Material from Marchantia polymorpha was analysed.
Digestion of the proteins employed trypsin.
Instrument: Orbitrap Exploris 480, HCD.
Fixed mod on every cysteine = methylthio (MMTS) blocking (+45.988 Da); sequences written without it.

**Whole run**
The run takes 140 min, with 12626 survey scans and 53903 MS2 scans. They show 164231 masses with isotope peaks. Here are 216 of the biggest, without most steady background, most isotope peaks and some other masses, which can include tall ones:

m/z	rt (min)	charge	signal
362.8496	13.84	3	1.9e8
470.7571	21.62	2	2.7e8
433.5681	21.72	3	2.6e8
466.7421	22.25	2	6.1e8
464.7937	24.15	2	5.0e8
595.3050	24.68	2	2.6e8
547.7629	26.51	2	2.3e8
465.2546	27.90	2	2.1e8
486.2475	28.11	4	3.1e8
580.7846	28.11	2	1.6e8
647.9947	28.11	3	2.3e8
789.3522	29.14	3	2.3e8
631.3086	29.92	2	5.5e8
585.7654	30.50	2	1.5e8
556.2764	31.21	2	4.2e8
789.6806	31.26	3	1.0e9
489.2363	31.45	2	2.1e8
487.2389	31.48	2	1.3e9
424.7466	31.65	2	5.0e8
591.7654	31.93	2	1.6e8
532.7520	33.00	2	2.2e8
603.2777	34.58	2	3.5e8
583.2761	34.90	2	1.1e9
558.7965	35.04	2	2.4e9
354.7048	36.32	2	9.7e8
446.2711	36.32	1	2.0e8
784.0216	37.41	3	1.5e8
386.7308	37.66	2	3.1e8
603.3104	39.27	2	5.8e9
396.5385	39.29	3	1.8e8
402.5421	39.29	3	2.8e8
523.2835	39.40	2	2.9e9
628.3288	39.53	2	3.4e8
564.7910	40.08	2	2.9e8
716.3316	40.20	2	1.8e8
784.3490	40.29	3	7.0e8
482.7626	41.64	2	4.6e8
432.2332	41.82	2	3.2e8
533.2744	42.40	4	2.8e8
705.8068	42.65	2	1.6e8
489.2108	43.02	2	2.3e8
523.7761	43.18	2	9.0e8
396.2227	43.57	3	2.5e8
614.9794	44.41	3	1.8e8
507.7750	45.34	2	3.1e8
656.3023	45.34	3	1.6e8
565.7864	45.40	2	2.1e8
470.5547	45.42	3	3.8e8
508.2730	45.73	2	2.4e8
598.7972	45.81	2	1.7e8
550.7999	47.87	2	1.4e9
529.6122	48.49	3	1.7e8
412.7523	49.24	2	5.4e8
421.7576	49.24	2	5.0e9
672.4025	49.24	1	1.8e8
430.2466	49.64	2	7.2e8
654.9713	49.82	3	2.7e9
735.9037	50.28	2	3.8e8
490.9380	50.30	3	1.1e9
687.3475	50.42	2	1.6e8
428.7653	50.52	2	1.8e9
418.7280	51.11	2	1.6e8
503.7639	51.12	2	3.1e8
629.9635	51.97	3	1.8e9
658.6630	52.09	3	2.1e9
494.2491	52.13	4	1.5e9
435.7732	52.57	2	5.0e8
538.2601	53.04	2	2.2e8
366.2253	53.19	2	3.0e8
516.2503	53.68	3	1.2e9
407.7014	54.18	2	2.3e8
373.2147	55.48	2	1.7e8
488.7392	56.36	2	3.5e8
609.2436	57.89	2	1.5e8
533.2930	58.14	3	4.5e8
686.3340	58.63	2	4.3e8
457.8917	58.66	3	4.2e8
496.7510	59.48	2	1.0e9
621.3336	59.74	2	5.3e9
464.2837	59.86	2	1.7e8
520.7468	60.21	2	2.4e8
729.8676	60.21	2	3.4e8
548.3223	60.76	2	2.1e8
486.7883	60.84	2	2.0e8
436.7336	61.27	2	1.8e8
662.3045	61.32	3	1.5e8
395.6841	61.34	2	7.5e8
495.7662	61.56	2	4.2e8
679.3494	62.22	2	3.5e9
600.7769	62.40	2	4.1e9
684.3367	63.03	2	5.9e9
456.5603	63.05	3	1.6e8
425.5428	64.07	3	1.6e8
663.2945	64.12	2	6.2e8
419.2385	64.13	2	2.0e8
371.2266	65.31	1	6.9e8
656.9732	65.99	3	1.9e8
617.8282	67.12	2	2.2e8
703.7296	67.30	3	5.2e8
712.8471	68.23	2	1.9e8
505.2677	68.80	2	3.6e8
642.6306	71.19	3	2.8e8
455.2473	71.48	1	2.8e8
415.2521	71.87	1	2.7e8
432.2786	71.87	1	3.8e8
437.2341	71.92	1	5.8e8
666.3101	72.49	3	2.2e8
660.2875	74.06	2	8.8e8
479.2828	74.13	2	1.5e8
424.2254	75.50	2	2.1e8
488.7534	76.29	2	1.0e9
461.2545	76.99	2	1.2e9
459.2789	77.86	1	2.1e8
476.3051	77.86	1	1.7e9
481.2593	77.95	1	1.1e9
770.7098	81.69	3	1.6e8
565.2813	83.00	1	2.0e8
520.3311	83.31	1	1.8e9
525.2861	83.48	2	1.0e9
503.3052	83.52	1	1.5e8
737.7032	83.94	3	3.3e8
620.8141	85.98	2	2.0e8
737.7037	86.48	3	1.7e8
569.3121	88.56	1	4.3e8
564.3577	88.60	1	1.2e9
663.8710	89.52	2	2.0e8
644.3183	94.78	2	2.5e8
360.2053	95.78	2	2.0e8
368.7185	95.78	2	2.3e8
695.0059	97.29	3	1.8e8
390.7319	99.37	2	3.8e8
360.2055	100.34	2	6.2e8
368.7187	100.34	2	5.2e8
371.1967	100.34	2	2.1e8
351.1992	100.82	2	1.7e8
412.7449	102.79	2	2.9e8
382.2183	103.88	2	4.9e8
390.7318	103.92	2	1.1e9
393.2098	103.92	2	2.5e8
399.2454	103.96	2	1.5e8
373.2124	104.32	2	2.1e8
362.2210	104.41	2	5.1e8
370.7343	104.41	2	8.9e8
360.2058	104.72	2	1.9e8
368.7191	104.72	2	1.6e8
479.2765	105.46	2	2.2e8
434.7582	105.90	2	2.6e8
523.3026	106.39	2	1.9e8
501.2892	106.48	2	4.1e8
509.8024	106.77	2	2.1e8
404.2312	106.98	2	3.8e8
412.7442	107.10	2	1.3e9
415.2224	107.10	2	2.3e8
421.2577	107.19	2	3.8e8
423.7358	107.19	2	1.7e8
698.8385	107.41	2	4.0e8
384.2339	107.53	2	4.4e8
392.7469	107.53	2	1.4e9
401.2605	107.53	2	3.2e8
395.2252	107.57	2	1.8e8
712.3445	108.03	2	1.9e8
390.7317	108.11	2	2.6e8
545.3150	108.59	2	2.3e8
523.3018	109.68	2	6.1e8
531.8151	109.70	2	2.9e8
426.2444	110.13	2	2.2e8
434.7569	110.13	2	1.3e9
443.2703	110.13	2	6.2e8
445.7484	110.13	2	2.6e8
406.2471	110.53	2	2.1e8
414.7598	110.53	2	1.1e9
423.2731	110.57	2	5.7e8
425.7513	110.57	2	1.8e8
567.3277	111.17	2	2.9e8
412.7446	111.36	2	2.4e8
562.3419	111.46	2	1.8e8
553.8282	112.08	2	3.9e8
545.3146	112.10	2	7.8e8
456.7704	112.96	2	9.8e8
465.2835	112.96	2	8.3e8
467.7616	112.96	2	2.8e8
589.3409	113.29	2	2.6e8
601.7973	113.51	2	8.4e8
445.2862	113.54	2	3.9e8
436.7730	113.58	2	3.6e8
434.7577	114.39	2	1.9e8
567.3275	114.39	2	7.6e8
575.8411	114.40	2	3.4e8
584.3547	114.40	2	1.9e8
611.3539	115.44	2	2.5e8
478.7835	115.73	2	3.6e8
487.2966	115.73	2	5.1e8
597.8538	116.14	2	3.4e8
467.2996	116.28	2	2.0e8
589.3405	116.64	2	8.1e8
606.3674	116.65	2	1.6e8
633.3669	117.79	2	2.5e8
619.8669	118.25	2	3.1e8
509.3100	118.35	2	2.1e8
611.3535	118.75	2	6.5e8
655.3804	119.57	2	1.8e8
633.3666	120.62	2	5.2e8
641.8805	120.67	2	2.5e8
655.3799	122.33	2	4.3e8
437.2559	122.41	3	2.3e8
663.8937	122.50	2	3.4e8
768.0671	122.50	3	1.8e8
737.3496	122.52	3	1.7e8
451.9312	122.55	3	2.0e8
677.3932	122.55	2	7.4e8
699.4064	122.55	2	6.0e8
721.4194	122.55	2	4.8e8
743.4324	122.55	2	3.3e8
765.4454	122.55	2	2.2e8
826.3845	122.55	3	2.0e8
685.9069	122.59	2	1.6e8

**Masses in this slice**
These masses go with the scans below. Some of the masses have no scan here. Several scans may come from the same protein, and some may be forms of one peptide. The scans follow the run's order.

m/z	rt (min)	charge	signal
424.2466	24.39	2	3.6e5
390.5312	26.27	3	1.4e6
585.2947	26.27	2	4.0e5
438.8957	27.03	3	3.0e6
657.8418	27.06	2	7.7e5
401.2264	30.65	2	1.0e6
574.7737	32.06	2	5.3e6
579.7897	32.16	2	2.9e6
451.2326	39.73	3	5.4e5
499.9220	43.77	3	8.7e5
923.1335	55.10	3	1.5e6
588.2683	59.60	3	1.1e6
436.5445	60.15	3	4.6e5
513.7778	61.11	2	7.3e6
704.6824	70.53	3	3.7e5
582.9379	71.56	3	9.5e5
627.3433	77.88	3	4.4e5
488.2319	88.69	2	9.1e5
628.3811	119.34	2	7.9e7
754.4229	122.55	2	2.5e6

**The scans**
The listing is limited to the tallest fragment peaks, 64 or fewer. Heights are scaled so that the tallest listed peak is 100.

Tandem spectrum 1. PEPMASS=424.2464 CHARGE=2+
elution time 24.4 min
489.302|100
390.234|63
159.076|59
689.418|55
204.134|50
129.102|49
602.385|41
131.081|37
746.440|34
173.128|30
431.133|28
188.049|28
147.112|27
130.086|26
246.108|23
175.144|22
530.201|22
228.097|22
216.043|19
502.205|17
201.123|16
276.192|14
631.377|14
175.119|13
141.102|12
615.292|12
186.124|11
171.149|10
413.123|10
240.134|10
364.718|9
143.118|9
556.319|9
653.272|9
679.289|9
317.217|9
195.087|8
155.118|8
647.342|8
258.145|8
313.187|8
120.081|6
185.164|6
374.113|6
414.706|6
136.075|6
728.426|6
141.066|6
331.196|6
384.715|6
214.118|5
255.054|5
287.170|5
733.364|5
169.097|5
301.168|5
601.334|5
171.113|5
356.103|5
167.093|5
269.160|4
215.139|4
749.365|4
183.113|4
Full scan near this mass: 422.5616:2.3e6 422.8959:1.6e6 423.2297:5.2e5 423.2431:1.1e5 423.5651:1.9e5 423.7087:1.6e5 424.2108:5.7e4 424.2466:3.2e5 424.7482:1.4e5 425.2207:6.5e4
Call: unknown

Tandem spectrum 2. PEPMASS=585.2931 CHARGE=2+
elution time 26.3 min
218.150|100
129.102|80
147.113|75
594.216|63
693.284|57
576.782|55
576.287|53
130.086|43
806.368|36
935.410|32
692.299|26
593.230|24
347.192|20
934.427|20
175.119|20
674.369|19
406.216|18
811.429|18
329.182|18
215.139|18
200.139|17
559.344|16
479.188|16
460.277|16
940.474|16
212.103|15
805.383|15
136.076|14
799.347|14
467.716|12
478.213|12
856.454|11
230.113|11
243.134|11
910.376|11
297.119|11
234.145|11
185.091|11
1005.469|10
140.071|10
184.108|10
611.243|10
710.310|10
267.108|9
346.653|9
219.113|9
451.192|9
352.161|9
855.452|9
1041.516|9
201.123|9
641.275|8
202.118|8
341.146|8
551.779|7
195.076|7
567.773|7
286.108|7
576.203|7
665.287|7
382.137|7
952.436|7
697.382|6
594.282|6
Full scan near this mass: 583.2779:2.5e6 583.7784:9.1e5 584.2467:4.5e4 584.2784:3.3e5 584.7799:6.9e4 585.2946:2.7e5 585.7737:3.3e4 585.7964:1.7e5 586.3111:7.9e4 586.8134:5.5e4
Call: QTEHDVLEAK (0.99)
Source protein: Nucleosome assembly protein (Mp_6g17990, A0AAF6BT83)
Annotation: 129.102 y1-H2O | 130.086 y1-NH3 | 147.113 y1 | 200.139 y2-H2O | 201.123 y2-NH3 | 202.118 a2 | 212.103 b2-H2O | 215.139 internal LE-CO | 218.150 y2 | 230.113 b2 | 243.134 internal LE | 267.108 internal EH | 297.119 b5-H2O^2+ | 329.182 y3-H2O | 341.146 b3-H2O | 346.653 b6-H2O^2+ | 347.192 y3 | 352.161 internal HDV | 382.137 internal EHD | 406.216 y7^2+ | 460.277 y4 | 467.716 b8-H2O^2+ | 479.188 b4-NH3 | 559.344 y5 | 576.287 precursor-H2O^2+ | 576.782 precursor-NH3^2+ | 593.230 b5-H2O | 594.216 b5-NH3 | 611.243 b5 | 674.369 y6 | 692.299 b6-H2O | 693.284 b6-NH3 | 710.310 b6 | 805.383 b7-H2O | 806.368 b7-NH3 | 811.429 y7 | 934.427 b8-H2O | 935.410 b8-NH3 | 940.474 y8 | 952.436 b8 | 1005.469 b9-H2O | 1041.516 y9

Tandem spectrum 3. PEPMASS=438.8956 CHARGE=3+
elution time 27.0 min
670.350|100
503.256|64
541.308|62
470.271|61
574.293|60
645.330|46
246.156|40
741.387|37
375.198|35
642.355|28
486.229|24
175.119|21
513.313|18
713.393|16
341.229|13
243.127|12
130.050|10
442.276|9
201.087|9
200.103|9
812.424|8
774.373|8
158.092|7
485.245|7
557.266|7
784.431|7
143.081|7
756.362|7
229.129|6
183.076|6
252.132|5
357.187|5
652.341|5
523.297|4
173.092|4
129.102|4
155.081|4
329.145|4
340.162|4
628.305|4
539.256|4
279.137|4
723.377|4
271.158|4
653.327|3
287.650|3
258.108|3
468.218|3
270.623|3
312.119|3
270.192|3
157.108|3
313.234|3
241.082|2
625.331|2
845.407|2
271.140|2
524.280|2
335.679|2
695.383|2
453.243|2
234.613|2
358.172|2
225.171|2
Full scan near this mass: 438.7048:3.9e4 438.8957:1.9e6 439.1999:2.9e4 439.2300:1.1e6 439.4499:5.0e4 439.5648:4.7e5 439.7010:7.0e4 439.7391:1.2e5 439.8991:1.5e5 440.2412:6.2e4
Call: RLAEAEAAQEAR (0.99)
Source protein: MSP domain-containing protein (Mp_3g16880, A0AAF6B1M1)
Annotation: 143.081 internal AA | 157.108 y1-H2O | 158.092 y1-NH3 | 173.092 internal AE-CO | 175.119 y1 | 183.076 internal AE-H2O | 200.103 internal AQ | 201.087 internal AE | 229.129 y2-NH3 | 243.127 y4-H2O^2+ | 246.156 y2 | 252.132 y4^2+ | 258.108 internal QE | 270.192 b2 | 271.140 internal AAQ | 271.158 b5^2+ | 279.137 y5-NH3^2+ | 287.650 y5^2+ | 313.234 a3 | 329.145 internal AQE | 335.679 b6^2+ | 341.229 b3 | 357.187 y3-H2O | 358.172 y3-NH3 | 375.198 y3 | 442.276 a4 | 453.243 b4-NH3 | 470.271 b4 | 485.245 y4-H2O | 486.229 y4-NH3 | 503.256 y4 | 513.313 a5 | 523.297 b5-H2O | 524.280 b5-NH3 | 541.308 b5 | 557.266 y5-NH3 | 574.293 y5 | 628.305 y6-NH3 | 642.355 a6 | 645.330 y6 | 652.341 b6-H2O | 653.327 b6-NH3 | 670.350 b6 | 713.393 a7 | 723.377 b7-H2O | 741.387 b7 | 756.362 y7-H2O | 774.373 y7 | 784.431 a8 | 812.424 b8 | 845.407 y8

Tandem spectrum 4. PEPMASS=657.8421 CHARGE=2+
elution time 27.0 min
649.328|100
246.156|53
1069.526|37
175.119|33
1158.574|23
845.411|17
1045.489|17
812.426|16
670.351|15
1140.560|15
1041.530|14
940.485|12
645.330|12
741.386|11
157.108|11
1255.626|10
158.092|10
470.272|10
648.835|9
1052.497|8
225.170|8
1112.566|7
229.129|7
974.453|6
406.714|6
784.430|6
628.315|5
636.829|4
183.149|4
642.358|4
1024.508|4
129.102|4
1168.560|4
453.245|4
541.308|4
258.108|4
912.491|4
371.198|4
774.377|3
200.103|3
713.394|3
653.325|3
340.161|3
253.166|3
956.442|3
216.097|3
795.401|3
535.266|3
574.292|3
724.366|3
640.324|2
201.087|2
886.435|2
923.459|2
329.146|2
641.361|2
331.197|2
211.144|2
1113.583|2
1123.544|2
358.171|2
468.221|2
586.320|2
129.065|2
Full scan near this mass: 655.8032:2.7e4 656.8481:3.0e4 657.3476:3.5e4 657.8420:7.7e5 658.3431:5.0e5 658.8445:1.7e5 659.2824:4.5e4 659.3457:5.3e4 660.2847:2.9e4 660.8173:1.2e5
The same neutral mass as scan 3, at another charge and at about the same time. Recurring here: scan 3's b7, b8, y1, y2, y5, y6, y7 and y8.
Call: RLAEAEAAQEAR (0.99)
Source protein: MSP domain-containing protein (Mp_3g16880, A0AAF6B1M1)
Annotation: 157.108 y1-H2O | 158.092 y1-NH3 | 175.119 y1 | 200.103 internal AQ | 201.087 internal AE | 229.129 y2-NH3 | 246.156 y2 | 253.166 b2-NH3 | 258.108 internal QE | 329.146 internal AQE | 358.171 y3-NH3 | 371.198 b7^2+ | 406.714 b8^2+ | 453.245 b4-NH3 | 470.272 b4 | 535.266 b10^2+ | 541.308 b5 | 574.292 y5 | 642.358 a6 | 645.330 y6 | 648.835 precursor-H2O^2+ | 649.328 precursor-NH3^2+ | 653.325 b6-NH3 | 670.351 b6 | 713.394 a7 | 724.366 b7-NH3 | 741.386 b7 | 774.377 y7 | 784.430 a8 | 795.401 b8-NH3 | 812.426 b8 | 845.411 y8 | 912.491 a9 | 923.459 b9-NH3 | 940.485 b9 | 956.442 y9-H2O | 974.453 y9 | 1041.530 a10 | 1045.489 y10 | 1052.497 b10-NH3 | 1069.526 b10 | 1112.566 a11 | 1123.544 b11-NH3 | 1140.560 b11 | 1158.574 y11

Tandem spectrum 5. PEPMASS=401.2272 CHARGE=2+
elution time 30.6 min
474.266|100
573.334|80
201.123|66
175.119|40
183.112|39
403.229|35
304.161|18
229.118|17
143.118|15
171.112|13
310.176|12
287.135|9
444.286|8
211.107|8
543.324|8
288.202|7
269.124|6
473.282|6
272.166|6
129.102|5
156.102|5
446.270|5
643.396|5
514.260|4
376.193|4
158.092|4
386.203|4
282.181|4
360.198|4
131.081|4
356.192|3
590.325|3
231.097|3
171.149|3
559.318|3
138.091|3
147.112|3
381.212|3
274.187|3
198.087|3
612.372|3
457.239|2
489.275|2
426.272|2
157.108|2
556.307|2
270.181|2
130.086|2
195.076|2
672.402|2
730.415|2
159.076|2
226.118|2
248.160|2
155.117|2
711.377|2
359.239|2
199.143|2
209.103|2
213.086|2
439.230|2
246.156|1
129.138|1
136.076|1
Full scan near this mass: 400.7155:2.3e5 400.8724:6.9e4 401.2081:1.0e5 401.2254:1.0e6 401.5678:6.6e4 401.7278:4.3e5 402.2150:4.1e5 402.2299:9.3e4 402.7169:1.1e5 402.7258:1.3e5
Call: EVVAVER (0.99)
Source protein: MSP domain-containing protein (Mp_3g16880, A0AAF6B1M1)
Annotation: 143.118 internal VA-CO | 157.108 y1-H2O | 158.092 y1-NH3 | 171.112 internal VA | 171.149 internal VV-CO | 175.119 y1 | 199.143 internal VV | 201.123 a2 | 211.107 b2-H2O | 229.118 b2 | 270.181 internal VVA | 287.135 y2-NH3 | 304.161 y2 | 310.176 b3-H2O | 381.212 b4-H2O | 386.203 y3-NH3 | 403.229 y3 | 457.239 y4-NH3 | 474.266 y4 | 556.307 y5-NH3 | 573.334 y5 | 672.402 y6

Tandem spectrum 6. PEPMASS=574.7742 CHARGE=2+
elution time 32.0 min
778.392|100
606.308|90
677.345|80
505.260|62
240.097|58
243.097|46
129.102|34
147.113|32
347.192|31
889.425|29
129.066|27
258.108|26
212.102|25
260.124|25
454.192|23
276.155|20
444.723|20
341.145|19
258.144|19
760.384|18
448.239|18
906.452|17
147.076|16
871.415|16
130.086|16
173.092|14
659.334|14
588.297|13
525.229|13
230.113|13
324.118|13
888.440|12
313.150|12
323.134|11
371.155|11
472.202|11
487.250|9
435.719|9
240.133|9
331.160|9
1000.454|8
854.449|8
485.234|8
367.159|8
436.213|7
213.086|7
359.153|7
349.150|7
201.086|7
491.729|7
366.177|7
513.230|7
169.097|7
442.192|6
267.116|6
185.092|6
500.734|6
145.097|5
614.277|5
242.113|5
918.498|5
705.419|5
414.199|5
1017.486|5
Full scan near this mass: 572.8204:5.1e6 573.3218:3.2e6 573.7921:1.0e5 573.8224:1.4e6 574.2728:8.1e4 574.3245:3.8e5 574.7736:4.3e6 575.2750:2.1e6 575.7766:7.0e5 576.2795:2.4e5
Call: [+42.0106]-AEQTATGTAEK (0.99)
Source protein: CASP-like protein (Mp_3g19380, A0AAF6B2J2)
Annotation: 129.102 y1-H2O | 130.086 y1-NH3 | 145.097 internal TA-CO | 147.113 y1 | 173.092 internal TA | 201.086 internal AE | 212.102 internal QT-H2O | 230.113 internal QT | 240.097 internal EQ-H2O | 242.113 internal TGT-H2O | 243.097 b2 | 258.108 internal EQ | 258.144 y2-H2O | 260.124 internal TGT | 276.155 y2 | 331.160 internal TATG | 341.145 internal EQT-H2O | 347.192 y3 | 359.153 internal EQT | 371.155 b3 | 444.723 y9-H2O^2+ | 448.239 y4 | 454.192 b4-H2O | 472.202 b4 | 487.250 y5-H2O | 505.260 y5 | 525.229 b5-H2O | 588.297 y6-H2O | 606.308 y6 | 659.334 y7-H2O | 677.345 y7 | 760.384 y8-H2O | 778.392 y8 | 888.440 y9-H2O | 889.425 y9-NH3 | 906.452 y9 | 1017.486 y10-H2O

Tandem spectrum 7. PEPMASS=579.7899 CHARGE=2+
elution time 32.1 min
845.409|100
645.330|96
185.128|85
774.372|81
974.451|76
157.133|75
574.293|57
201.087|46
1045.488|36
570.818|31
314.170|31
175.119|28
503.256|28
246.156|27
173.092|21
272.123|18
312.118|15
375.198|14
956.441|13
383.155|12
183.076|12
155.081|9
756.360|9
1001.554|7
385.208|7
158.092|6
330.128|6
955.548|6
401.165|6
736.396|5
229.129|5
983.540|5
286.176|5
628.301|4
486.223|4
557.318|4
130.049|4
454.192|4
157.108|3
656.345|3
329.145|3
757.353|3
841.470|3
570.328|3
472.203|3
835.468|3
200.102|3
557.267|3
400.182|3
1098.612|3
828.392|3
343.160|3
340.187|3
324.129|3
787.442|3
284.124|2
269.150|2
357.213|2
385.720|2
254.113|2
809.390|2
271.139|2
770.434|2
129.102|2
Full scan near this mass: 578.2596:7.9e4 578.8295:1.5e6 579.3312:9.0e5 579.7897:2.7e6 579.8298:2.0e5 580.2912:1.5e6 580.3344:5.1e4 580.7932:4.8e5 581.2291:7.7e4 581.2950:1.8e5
Relative to scan 3, this peptide measures about 156.10 Da lighter. The peaks in common include that scan's y1, y2, y3, y4, y5, y6, y7 and y8. Shifted by that mass: that scan's b3 to 185.128 (b2 here), b4 to 314.170 (b3 here), b5 to 385.208 (b4 here).
Call: LAEAEAAQEAR (0.99)
Source protein: MSP domain-containing protein (Mp_3g16880, A0AAF6B1M1)
Annotation: 157.108 y1-H2O | 157.133 a2 | 158.092 y1-NH3 | 173.092 internal AE-CO | 175.119 y1 | 183.076 internal AE-H2O | 185.128 b2 | 200.102 internal AQ | 201.087 internal AE | 229.129 y2-NH3 | 246.156 y2 | 254.113 internal AEA-H2O | 271.139 internal AAQ | 272.123 internal AEA | 286.176 a3 | 312.118 internal EAE-H2O | 314.170 b3 | 329.145 internal AQE | 330.128 internal EAE | 343.160 internal AEAA | 357.213 a4 | 375.198 y3 | 385.208 b4 | 400.182 internal EAAQ | 401.165 internal AEAE | 503.256 y4 | 557.267 y5-NH3 | 574.293 y5 | 628.301 y6-NH3 | 645.330 y6 | 756.360 y7-H2O | 757.353 y7-NH3 | 774.372 y7 | 845.409 y8 | 956.441 y9-H2O | 974.451 y9 | 1045.488 y10

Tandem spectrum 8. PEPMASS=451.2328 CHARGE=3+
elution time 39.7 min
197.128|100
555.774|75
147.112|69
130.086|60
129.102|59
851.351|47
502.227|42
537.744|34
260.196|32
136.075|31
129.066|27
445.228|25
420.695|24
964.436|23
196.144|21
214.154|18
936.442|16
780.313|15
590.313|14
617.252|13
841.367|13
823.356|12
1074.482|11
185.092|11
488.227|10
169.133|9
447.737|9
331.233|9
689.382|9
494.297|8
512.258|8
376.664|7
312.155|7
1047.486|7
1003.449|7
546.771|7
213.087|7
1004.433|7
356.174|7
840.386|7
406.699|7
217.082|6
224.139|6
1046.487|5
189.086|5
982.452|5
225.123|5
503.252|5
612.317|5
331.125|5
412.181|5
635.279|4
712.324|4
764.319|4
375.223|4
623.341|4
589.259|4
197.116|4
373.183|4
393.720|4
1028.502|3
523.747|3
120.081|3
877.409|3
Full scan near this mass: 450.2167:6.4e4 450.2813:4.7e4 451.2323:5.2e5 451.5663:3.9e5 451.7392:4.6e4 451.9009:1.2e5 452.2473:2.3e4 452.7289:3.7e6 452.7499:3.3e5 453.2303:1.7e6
Call: QISERDEYALK (0.99)
Source protein: Nucleosome assembly protein (Mp_6g17990, A0AAF6BT83)
Annotation: 129.102 y1-H2O | 130.086 y1-NH3 | 136.075 Y immonium | 147.112 y1 | 189.086 internal SE-CO | 214.154 a2 | 217.082 internal SE | 224.139 b2-H2O | 225.123 b2-NH3 | 260.196 y2 | 312.155 b3-NH3 | 331.233 y3 | 356.174 b6-H2O^2+ | 373.183 internal SER | 420.695 b7-H2O^2+ | 445.228 precursor-H2O^3+ | 447.737 y7^2+ | 494.297 y4 | 502.227 b8-H2O^2+ | 503.252 y8-H2O^2+ | 512.258 y8^2+ | 537.744 b9-H2O^2+ | 546.771 y9-H2O^2+ | 555.774 y9^2+ | 612.317 y10^2+ | 623.341 y5 | 712.324 b6-NH3 | 840.386 b7-H2O | 841.367 b7-NH3 | 1003.449 b8-H2O | 1004.433 b8-NH3 | 1074.482 b9-H2O

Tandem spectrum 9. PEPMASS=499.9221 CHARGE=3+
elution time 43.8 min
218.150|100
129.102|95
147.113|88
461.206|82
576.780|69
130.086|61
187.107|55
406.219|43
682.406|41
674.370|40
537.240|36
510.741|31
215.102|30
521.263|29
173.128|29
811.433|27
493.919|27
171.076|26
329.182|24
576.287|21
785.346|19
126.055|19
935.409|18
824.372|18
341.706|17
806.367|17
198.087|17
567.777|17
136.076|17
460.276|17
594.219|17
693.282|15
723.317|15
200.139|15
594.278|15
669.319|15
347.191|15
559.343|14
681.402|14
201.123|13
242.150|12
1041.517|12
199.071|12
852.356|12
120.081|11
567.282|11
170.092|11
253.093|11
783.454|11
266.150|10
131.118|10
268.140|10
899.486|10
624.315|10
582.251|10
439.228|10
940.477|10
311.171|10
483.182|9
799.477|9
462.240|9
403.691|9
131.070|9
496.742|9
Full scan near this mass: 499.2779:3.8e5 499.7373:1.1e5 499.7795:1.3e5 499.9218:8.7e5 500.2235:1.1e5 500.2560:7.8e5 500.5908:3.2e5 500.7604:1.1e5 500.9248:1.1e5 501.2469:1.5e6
Compared with scan 2, the neutral mass is about 328.17 Da heavier. Shared peaks include scan 2's y3, y4, y5, y6, y7, y7^2+, y8 and y9.
Call: QSLQTEHDVLEAK (0.99)
Source protein: Nucleosome assembly protein (Mp_6g17990, A0AAF6BT83)
Annotation: 129.102 y1-H2O | 130.086 y1-NH3 | 147.113 y1 | 187.107 internal DV-CO | 198.087 b2-H2O | 199.071 b2-NH3 | 200.139 y2-H2O | 201.123 y2-NH3 | 215.102 internal DV | 218.150 y2 | 242.150 internal LQ | 253.093 internal HD | 311.171 b3-H2O | 329.182 b3 | 347.191 y3 | 403.691 b7-H2O^2+ | 406.219 y7^2+ | 439.228 b4-H2O | 460.276 y4 | 461.206 b8-H2O^2+ | 483.182 internal TEHD | 493.919 precursor-H2O^3+ | 510.741 b9-H2O^2+ | 521.263 y9^2+ | 559.343 y5 | 567.282 b10-H2O^2+ | 567.777 b10-NH3^2+ | 576.287 b10^2+ | 576.780 y10-NH3^2+ | 669.319 b6-H2O | 674.370 y6 | 811.433 y7 | 940.477 y8 | 1041.517 y9

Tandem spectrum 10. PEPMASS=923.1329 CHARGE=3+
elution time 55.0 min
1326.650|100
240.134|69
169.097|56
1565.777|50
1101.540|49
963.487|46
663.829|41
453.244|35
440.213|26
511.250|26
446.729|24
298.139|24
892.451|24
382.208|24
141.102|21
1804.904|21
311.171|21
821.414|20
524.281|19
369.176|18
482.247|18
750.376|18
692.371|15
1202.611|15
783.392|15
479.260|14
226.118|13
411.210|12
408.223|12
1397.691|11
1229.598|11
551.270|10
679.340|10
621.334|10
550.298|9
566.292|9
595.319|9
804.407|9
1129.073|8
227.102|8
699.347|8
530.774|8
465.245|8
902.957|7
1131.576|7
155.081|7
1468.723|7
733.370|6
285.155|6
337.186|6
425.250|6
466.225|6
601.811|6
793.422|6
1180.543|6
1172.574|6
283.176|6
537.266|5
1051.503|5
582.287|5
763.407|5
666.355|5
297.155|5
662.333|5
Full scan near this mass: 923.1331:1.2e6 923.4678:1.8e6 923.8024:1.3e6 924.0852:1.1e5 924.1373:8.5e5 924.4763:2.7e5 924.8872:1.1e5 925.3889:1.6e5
Call: APEAAAPAAAAAPAAPAAPGAPAEAAKEEEK (0.50); or PAEAAAPAAAAAPAAPAAPGAPAEAAKEEEK (0.45)
The peaks leave doubt about the order of one residue pair.
Source protein: Nucleosome assembly protein (Mp_6g17990, A0AAF6BT83), if the peptide is right
Annotation for the first candidate: 141.102 a2 | 155.081 internal PG | 169.097 b2 | 226.118 internal APG | 227.102 internal PE | 240.134 internal AAP | 285.155 internal AAAA | 297.155 internal AAPG | 298.139 b3 | 311.171 internal AAAP | 337.186 internal PAAP | 369.176 b4 | 382.208 internal PAAAA | 408.223 internal PAAPA | 440.213 b5 | 453.244 internal PAAAAA | 465.245 internal PAAPGA | 479.260 internal PAAPAA | 511.250 b6 | 537.266 internal PEAAAP | 551.270 y10^2+ | 662.333 y5 | 663.829 y13^2+ | 679.340 b8 | 699.347 y14^2+ | 733.370 y6 | 750.376 b9 | 783.392 y16^2+ | 793.422 a10 | 804.407 y7 | 821.414 b10 | 892.451 b11 | 902.957 y19^2+ | 963.487 b12 | 1101.540 y10 | 1129.073 y25^2+ | 1131.576 b14 | 1172.574 y11 | 1202.611 b15 | 1229.598 y12 | 1326.650 y13 | 1397.691 y14 | 1468.723 y15 | 1565.777 y16 | 1804.904 y19

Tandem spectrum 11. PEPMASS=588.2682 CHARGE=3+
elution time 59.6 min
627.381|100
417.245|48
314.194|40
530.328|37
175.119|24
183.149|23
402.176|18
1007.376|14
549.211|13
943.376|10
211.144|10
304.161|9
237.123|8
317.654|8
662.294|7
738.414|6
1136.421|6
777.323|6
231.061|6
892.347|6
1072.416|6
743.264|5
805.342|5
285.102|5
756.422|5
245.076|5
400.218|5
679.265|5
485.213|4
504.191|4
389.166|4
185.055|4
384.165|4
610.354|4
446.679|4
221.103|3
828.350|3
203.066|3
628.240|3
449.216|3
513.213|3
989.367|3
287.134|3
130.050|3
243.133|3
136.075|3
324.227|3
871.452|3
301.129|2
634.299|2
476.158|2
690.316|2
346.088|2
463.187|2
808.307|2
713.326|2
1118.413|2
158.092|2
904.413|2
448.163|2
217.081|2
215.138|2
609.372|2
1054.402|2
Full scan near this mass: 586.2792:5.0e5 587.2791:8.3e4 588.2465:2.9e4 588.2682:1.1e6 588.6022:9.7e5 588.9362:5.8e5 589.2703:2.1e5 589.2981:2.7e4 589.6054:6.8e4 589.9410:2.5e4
Call: TYHM[+15.9949]IDDDEPILER (0.99)
Source protein: Nucleosome assembly protein (Mp_6g17990, A0AAF6BT83)
Annotation: 136.075 Y immonium | 158.092 y1-NH3 | 175.119 y1 | 183.149 internal PI-CO | 203.066 internal DD-CO | 211.144 internal PI | 215.138 internal LE-CO | 217.081 internal DE-CO | 231.061 internal DD | 237.123 a2 | 243.133 internal LE | 245.076 internal DE | 285.102 internal HM[+15.9949] | 287.134 y2-NH3 | 301.129 internal YH | 304.161 y2 | 314.194 y5^2+ | 324.227 internal PIL | 346.088 internal DDD | 384.165 b3-H2O | 389.166 b6^2+ | 400.218 y3-NH3 | 402.176 b3 | 417.245 y3 | 446.679 b7^2+ | 448.163 internal YHM[+15.9949] | 485.213 b4-CH4SO | 504.191 b8^2+ | 513.213 internal HM[+15.9949]ID | 530.328 y4 | 549.211 b4 | 609.372 y5-H2O | 610.354 y5-NH3 | 627.381 y5 | 634.299 a5 | 662.294 b5 | 713.326 b6-CH4SO | 738.414 y6-H2O | 756.422 y6 | 777.323 b6 | 828.350 b7-CH4SO | 871.452 y7 | 892.347 b7 | 943.376 b8-CH4SO | 989.367 b8-H2O | 1007.376 b8 | 1072.416 b9-CH4SO | 1118.413 b9-H2O | 1136.421 b9

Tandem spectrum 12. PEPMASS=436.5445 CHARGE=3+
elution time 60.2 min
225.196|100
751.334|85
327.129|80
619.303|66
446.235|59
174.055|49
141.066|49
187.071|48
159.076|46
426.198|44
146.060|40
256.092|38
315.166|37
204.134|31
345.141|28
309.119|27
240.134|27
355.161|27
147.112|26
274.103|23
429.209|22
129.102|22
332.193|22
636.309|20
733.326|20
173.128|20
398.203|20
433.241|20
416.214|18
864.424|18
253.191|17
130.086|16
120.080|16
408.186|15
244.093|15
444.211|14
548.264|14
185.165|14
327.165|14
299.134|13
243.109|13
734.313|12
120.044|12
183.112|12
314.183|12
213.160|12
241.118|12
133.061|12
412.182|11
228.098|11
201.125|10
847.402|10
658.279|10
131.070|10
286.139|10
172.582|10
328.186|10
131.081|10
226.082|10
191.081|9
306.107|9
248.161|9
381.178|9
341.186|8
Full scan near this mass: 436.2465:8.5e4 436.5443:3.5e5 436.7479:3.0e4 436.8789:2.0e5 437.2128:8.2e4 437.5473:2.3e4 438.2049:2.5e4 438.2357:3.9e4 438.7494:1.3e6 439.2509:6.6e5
Call: ADGTVIDW[+3.9949]NQGK (0.90)
Source protein: Nucleosome assembly protein (Mp_6g17990, A0AAF6BT83)
Annotation: 129.102 y1-H2O | 130.086 y1-NH3 | 147.112 y1 | 159.076 a2 | 173.128 internal TV-CO | 183.112 internal TV-H2O | 185.165 internal VI-CO | 187.071 b2 | 201.125 internal TV | 204.134 y2 | 213.160 internal VI | 226.082 b3-H2O | 243.109 internal NQ | 244.093 b3 | 256.092 internal DGT-H2O | 274.103 internal DGT | 306.107 internal DW[+3.9949] | 314.183 y3-H2O | 315.166 y3-NH3 | 327.129 b4-H2O | 328.186 internal VID | 332.193 y3 | 345.141 b4 | 416.214 a5 | 426.198 b5-H2O | 429.209 y4-NH3 | 444.211 b5 | 446.235 y4 | 636.309 y5 | 733.326 y6-H2O | 734.313 y6-NH3 | 751.334 y6 | 847.402 y7-NH3 | 864.424 y7

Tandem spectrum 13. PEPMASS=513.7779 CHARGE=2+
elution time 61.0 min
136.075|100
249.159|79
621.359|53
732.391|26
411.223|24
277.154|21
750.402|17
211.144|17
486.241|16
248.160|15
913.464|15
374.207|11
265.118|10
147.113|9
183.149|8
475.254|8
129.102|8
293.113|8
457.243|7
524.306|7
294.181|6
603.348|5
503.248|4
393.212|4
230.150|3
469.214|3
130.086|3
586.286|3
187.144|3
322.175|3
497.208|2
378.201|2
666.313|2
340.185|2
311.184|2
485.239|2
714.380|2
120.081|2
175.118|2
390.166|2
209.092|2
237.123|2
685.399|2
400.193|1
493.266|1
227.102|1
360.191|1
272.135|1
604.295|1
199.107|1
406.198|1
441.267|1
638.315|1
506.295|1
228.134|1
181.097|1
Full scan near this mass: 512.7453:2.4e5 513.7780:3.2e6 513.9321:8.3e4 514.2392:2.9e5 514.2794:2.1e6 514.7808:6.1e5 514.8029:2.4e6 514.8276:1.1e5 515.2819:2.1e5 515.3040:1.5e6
Call: LYEPLYTK (0.99)
Source protein: Nucleosome assembly protein (Mp_6g17990, A0AAF6BT83)
Annotation: 129.102 y1-H2O | 130.086 y1-NH3 | 136.075 Y immonium | 147.113 y1 | 183.149 internal PL-CO | 199.107 internal EP-CO | 209.092 internal EP-H2O | 211.144 internal PL | 227.102 internal EP | 230.150 y2-H2O | 237.123 internal YT-CO | 248.160 y2 | 249.159 a2 | 265.118 internal YT | 277.154 b2 | 293.113 internal YE | 311.184 y5^2+ | 322.175 internal EPL-H2O | 340.185 internal EPL | 374.207 internal PLY | 378.201 a3 | 390.166 internal YEP | 393.212 y3-H2O | 406.198 b3 | 411.223 y3 | 475.254 a4 | 485.239 b4-H2O | 503.248 b4 | 506.295 y4-H2O | 524.306 y4 | 603.348 y5-H2O | 621.359 y5 | 732.391 y6-H2O | 750.402 y6 | 913.464 y7

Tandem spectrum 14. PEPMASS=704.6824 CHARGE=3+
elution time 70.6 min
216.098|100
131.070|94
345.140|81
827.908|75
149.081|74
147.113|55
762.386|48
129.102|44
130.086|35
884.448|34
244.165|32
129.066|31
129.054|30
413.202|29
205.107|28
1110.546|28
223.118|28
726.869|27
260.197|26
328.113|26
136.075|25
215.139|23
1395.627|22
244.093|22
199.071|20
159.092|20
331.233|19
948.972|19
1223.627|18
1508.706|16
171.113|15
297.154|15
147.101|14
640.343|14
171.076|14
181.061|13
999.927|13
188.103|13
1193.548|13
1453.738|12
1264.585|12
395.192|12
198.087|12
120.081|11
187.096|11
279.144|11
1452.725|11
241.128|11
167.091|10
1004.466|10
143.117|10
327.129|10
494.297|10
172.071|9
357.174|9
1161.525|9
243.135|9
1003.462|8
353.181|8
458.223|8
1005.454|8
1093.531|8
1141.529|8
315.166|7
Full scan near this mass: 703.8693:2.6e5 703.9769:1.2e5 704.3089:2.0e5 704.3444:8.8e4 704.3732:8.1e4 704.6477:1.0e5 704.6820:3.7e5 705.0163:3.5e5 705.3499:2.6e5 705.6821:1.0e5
Relative to scan 8, the neutral mass is about 760.35 Da heavier. Shared peaks include that scan's y1, y2, y3 and y4. Shifted by that mass, divided by the ion's charge: scan 8's y7^2+ to 827.908 (y14^2+ here).
Call: TNEIMATQISERDEYALK (0.99)
Source protein: Nucleosome assembly protein (Mp_6g17990, A0AAF6BT83)
Annotation: 129.102 y1-H2O | 130.086 y1-NH3 | 136.075 Y immonium | 147.113 y1 | 188.103 a2 | 198.087 b2-H2O | 199.071 b2-NH3 | 215.139 internal EI-CO | 216.098 b2 | 243.135 internal EI | 244.093 internal NE | 260.197 y2 | 327.129 b3-H2O | 328.113 b3-NH3 | 331.233 y3 | 345.140 b3 | 357.174 internal NEI | 458.223 b4 | 494.297 y4 | 726.869 y12^2+ | 762.386 y13^2+ | 827.908 y14^2+ | 884.448 y15^2+ | 948.972 y16^2+ | 1110.546 y9 | 1223.627 y10 | 1452.725 y12 | 1453.738 y12 13C

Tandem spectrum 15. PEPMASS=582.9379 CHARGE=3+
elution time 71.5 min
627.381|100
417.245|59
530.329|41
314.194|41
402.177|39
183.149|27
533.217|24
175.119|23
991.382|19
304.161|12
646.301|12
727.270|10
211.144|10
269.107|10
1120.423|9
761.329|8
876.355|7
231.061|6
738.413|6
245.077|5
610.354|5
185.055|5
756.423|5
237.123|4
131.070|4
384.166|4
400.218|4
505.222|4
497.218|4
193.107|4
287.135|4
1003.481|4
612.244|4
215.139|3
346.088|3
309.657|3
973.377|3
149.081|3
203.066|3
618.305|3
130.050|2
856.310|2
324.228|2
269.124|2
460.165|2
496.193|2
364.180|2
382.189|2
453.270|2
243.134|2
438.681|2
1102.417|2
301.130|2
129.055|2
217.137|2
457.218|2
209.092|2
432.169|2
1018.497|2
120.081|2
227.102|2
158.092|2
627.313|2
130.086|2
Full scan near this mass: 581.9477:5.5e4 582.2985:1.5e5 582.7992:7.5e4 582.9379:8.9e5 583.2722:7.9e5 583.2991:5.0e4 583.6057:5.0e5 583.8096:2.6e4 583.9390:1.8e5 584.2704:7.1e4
Against scan 11, this peptide measures about 15.99 Da lighter. The peaks in common include that scan's b3, y1, y2, y3, y4, y5, y5^2+ and y6. Shifted by that mass, divided by the ion's charge: that scan's b4 to 533.217, b5 to 646.301, b6 to 761.329, b7 to 876.355, b7^2+ to 438.681.
Call: TYHMIDDDEPILER (0.99)
Source protein: Nucleosome assembly protein (Mp_6g17990, A0AAF6BT83)
Annotation: 158.092 y1-NH3 | 175.119 y1 | 183.149 internal PI-CO | 203.066 internal DD-CO | 209.092 internal EP-H2O | 211.144 internal PI | 215.139 internal LE-CO | 227.102 internal EP | 231.061 internal DD | 237.123 a2 | 243.134 internal LE | 245.077 internal DE | 269.107 internal HM | 287.135 y2-NH3 | 301.130 internal YH | 304.161 y2 | 314.194 y5^2+ | 324.228 internal PIL | 346.088 internal DDD | 382.189 internal HMI | 384.166 b3-H2O | 400.218 y3-NH3 | 402.177 b3 | 417.245 y3 | 432.169 internal YHM | 438.681 b7^2+ | 453.270 internal EPIL | 496.193 b8^2+ | 497.218 internal HMID | 505.222 a4 | 530.329 y4 | 533.217 b4 | 610.354 y5-NH3 | 618.305 a5 | 627.381 y5 | 646.301 b5 | 738.413 y6-H2O | 756.423 y6 | 761.329 b6 | 876.355 b7 | 973.377 b8-H2O | 991.382 b8 | 1102.417 b9-H2O | 1120.423 b9

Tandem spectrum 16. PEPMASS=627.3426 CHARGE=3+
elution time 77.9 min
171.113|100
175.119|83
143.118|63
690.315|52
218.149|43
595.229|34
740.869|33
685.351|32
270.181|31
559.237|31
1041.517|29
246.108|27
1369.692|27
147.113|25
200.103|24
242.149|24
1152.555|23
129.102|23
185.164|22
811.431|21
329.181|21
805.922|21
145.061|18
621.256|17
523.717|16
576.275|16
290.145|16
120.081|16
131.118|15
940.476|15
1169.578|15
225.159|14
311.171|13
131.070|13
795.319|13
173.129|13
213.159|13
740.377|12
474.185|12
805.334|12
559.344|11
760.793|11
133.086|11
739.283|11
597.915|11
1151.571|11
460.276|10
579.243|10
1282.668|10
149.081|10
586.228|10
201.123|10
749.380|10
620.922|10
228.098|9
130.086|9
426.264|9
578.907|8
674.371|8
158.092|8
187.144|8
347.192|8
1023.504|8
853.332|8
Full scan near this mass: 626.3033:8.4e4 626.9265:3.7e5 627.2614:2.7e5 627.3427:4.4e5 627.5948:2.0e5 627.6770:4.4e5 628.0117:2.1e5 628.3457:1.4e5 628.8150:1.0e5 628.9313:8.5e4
Compared with scan 9, the neutral mass is about 382.26 Da heavier. Recurring here: scan 9's y2, y3, y4, y5, y6, y7, y8 and y9.
Call: VAVLQSLQTEHDVLEAK (0.99)
Source protein: Nucleosome assembly protein (Mp_6g17990, A0AAF6BT83)
Annotation: 129.102 y1-H2O | 130.086 y1-NH3 | 143.118 a2 | 147.113 y1 | 171.113 b2 | 185.164 internal VL-CO | 201.123 y2-NH3 | 213.159 internal VL | 218.149 y2 | 242.149 internal LQ | 270.181 b3 | 329.181 y3-H2O | 347.192 y3 | 460.276 y4 | 559.344 y5 | 674.371 y6 | 685.351 y12^2+ | 740.377 y13-H2O^2+ | 740.869 y13-NH3^2+ | 749.380 y13^2+ | 805.922 y14^2+ | 811.431 y7 | 940.476 y8 | 1023.504 y9-H2O | 1041.517 y9 | 1151.571 y10-H2O | 1152.555 y10-NH3 | 1169.578 y10 | 1282.668 y11 | 1369.692 y12

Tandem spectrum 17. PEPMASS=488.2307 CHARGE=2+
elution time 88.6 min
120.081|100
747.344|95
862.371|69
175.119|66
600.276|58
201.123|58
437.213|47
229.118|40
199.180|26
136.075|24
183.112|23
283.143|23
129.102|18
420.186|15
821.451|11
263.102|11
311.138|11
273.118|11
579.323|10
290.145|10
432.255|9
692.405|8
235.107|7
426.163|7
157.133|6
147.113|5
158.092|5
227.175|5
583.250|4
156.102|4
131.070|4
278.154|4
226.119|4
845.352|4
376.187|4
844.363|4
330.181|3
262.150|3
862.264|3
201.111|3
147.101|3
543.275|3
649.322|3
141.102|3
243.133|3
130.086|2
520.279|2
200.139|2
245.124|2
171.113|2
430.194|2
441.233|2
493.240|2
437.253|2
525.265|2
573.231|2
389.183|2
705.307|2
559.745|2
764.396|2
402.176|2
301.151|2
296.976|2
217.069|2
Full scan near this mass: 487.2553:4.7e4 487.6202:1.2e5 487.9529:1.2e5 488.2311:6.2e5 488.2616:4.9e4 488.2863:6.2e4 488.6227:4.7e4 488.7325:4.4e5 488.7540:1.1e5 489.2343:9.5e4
Call: LDFYFDR (0.99)
Source protein: Nucleosome assembly protein (Mp_6g17990, A0AAF6BT83)
Annotation: 120.081 F immonium | 136.075 Y immonium | 158.092 y1-NH3 | 175.119 y1 | 201.123 a2 | 229.118 b2 | 235.107 internal DF-CO | 263.102 internal DF | 273.118 y2-NH3 | 283.143 internal FY-CO | 290.145 y2 | 311.138 internal FY | 376.187 b3 | 420.186 y3-NH3 | 426.163 internal DFY | 437.213 y3 | 573.231 internal DFYF | 583.250 y4-NH3 | 600.276 y4 | 747.344 y5 | 844.363 y6-H2O | 845.352 y6-NH3 | 862.371 y6
Likely interfering peptide: LIIGDKEIFGISR, charge 3, m/z 487.62; its peaks: 227.175 b2 | 262.150 y2 | 432.255 y4 | 579.323 y5 | 692.405 y6 | 821.451 y7

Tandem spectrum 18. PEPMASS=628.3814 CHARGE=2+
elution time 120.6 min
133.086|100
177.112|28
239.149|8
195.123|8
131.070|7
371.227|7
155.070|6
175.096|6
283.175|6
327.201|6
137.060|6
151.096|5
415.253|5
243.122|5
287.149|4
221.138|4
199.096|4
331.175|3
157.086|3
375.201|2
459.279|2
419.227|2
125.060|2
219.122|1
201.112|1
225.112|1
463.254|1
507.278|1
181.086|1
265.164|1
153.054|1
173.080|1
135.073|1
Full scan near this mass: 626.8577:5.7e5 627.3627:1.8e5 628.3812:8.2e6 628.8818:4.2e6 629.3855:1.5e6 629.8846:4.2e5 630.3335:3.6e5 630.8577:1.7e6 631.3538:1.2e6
Call: unknown

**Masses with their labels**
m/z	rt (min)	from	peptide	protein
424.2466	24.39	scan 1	unlabelled	-
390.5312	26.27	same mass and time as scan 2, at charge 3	QTEHDVLEAK	Nucleosome assembly protein (A0AAF6BT83)
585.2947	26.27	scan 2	QTEHDVLEAK	Nucleosome assembly protein (A0AAF6BT83)
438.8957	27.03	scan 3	RLAEAEAAQEAR	MSP domain-containing protein (A0AAF6B1M1)
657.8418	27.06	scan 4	RLAEAEAAQEAR	MSP domain-containing protein (A0AAF6B1M1)
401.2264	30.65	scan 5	EVVAVER	MSP domain-containing protein (A0AAF6B1M1)
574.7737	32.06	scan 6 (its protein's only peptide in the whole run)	[+42.0106]-AEQTATGTAEK	CASP-like protein (A0AAF6B2J2) (rests on one peptide)
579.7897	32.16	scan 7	LAEAEAAQEAR	MSP domain-containing protein (A0AAF6B1M1)
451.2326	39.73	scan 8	QISERDEYALK	Nucleosome assembly protein (A0AAF6BT83)
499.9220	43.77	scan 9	QSLQTEHDVLEAK	Nucleosome assembly protein (A0AAF6BT83)
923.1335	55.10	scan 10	APEAAAPAAAAAPAAPAAPGAPAEAAKEEEK (uncertain)	Nucleosome assembly protein (A0AAF6BT83), if the peptide is right
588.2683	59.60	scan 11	TYHM[+15.9949]IDDDEPILER	Nucleosome assembly protein (A0AAF6BT83)
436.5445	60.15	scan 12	ADGTVIDW[+3.9949]NQGK	Nucleosome assembly protein (A0AAF6BT83)
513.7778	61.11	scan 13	LYEPLYTK	Nucleosome assembly protein (A0AAF6BT83)
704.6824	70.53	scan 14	TNEIMATQISERDEYALK	Nucleosome assembly protein (A0AAF6BT83)
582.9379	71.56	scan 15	TYHMIDDDEPILER	Nucleosome assembly protein (A0AAF6BT83)
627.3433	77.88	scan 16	VAVLQSLQTEHDVLEAK	Nucleosome assembly protein (A0AAF6BT83)
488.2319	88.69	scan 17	LDFYFDR	Nucleosome assembly protein (A0AAF6BT83)
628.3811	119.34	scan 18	unlabelled	-
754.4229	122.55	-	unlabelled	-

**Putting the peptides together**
- Scans 2, 8, 9, 11, 12, 13, 14, 15, 16 and 17: 9 peptides of Nucleosome assembly protein (Mp_6g17990, A0AAF6BT83). These scans cover residues 66-82, 97-104, 161-178, 196-202 and 214-239 of its 400 residues. Scan 10 may belong here too.
- Scans 3, 4, 5 and 7: 3 peptides of MSP domain-containing protein (Mp_3g16880, A0AAF6B1M1). These scans cover residues 178-184 and 207-218 of its 258 residues.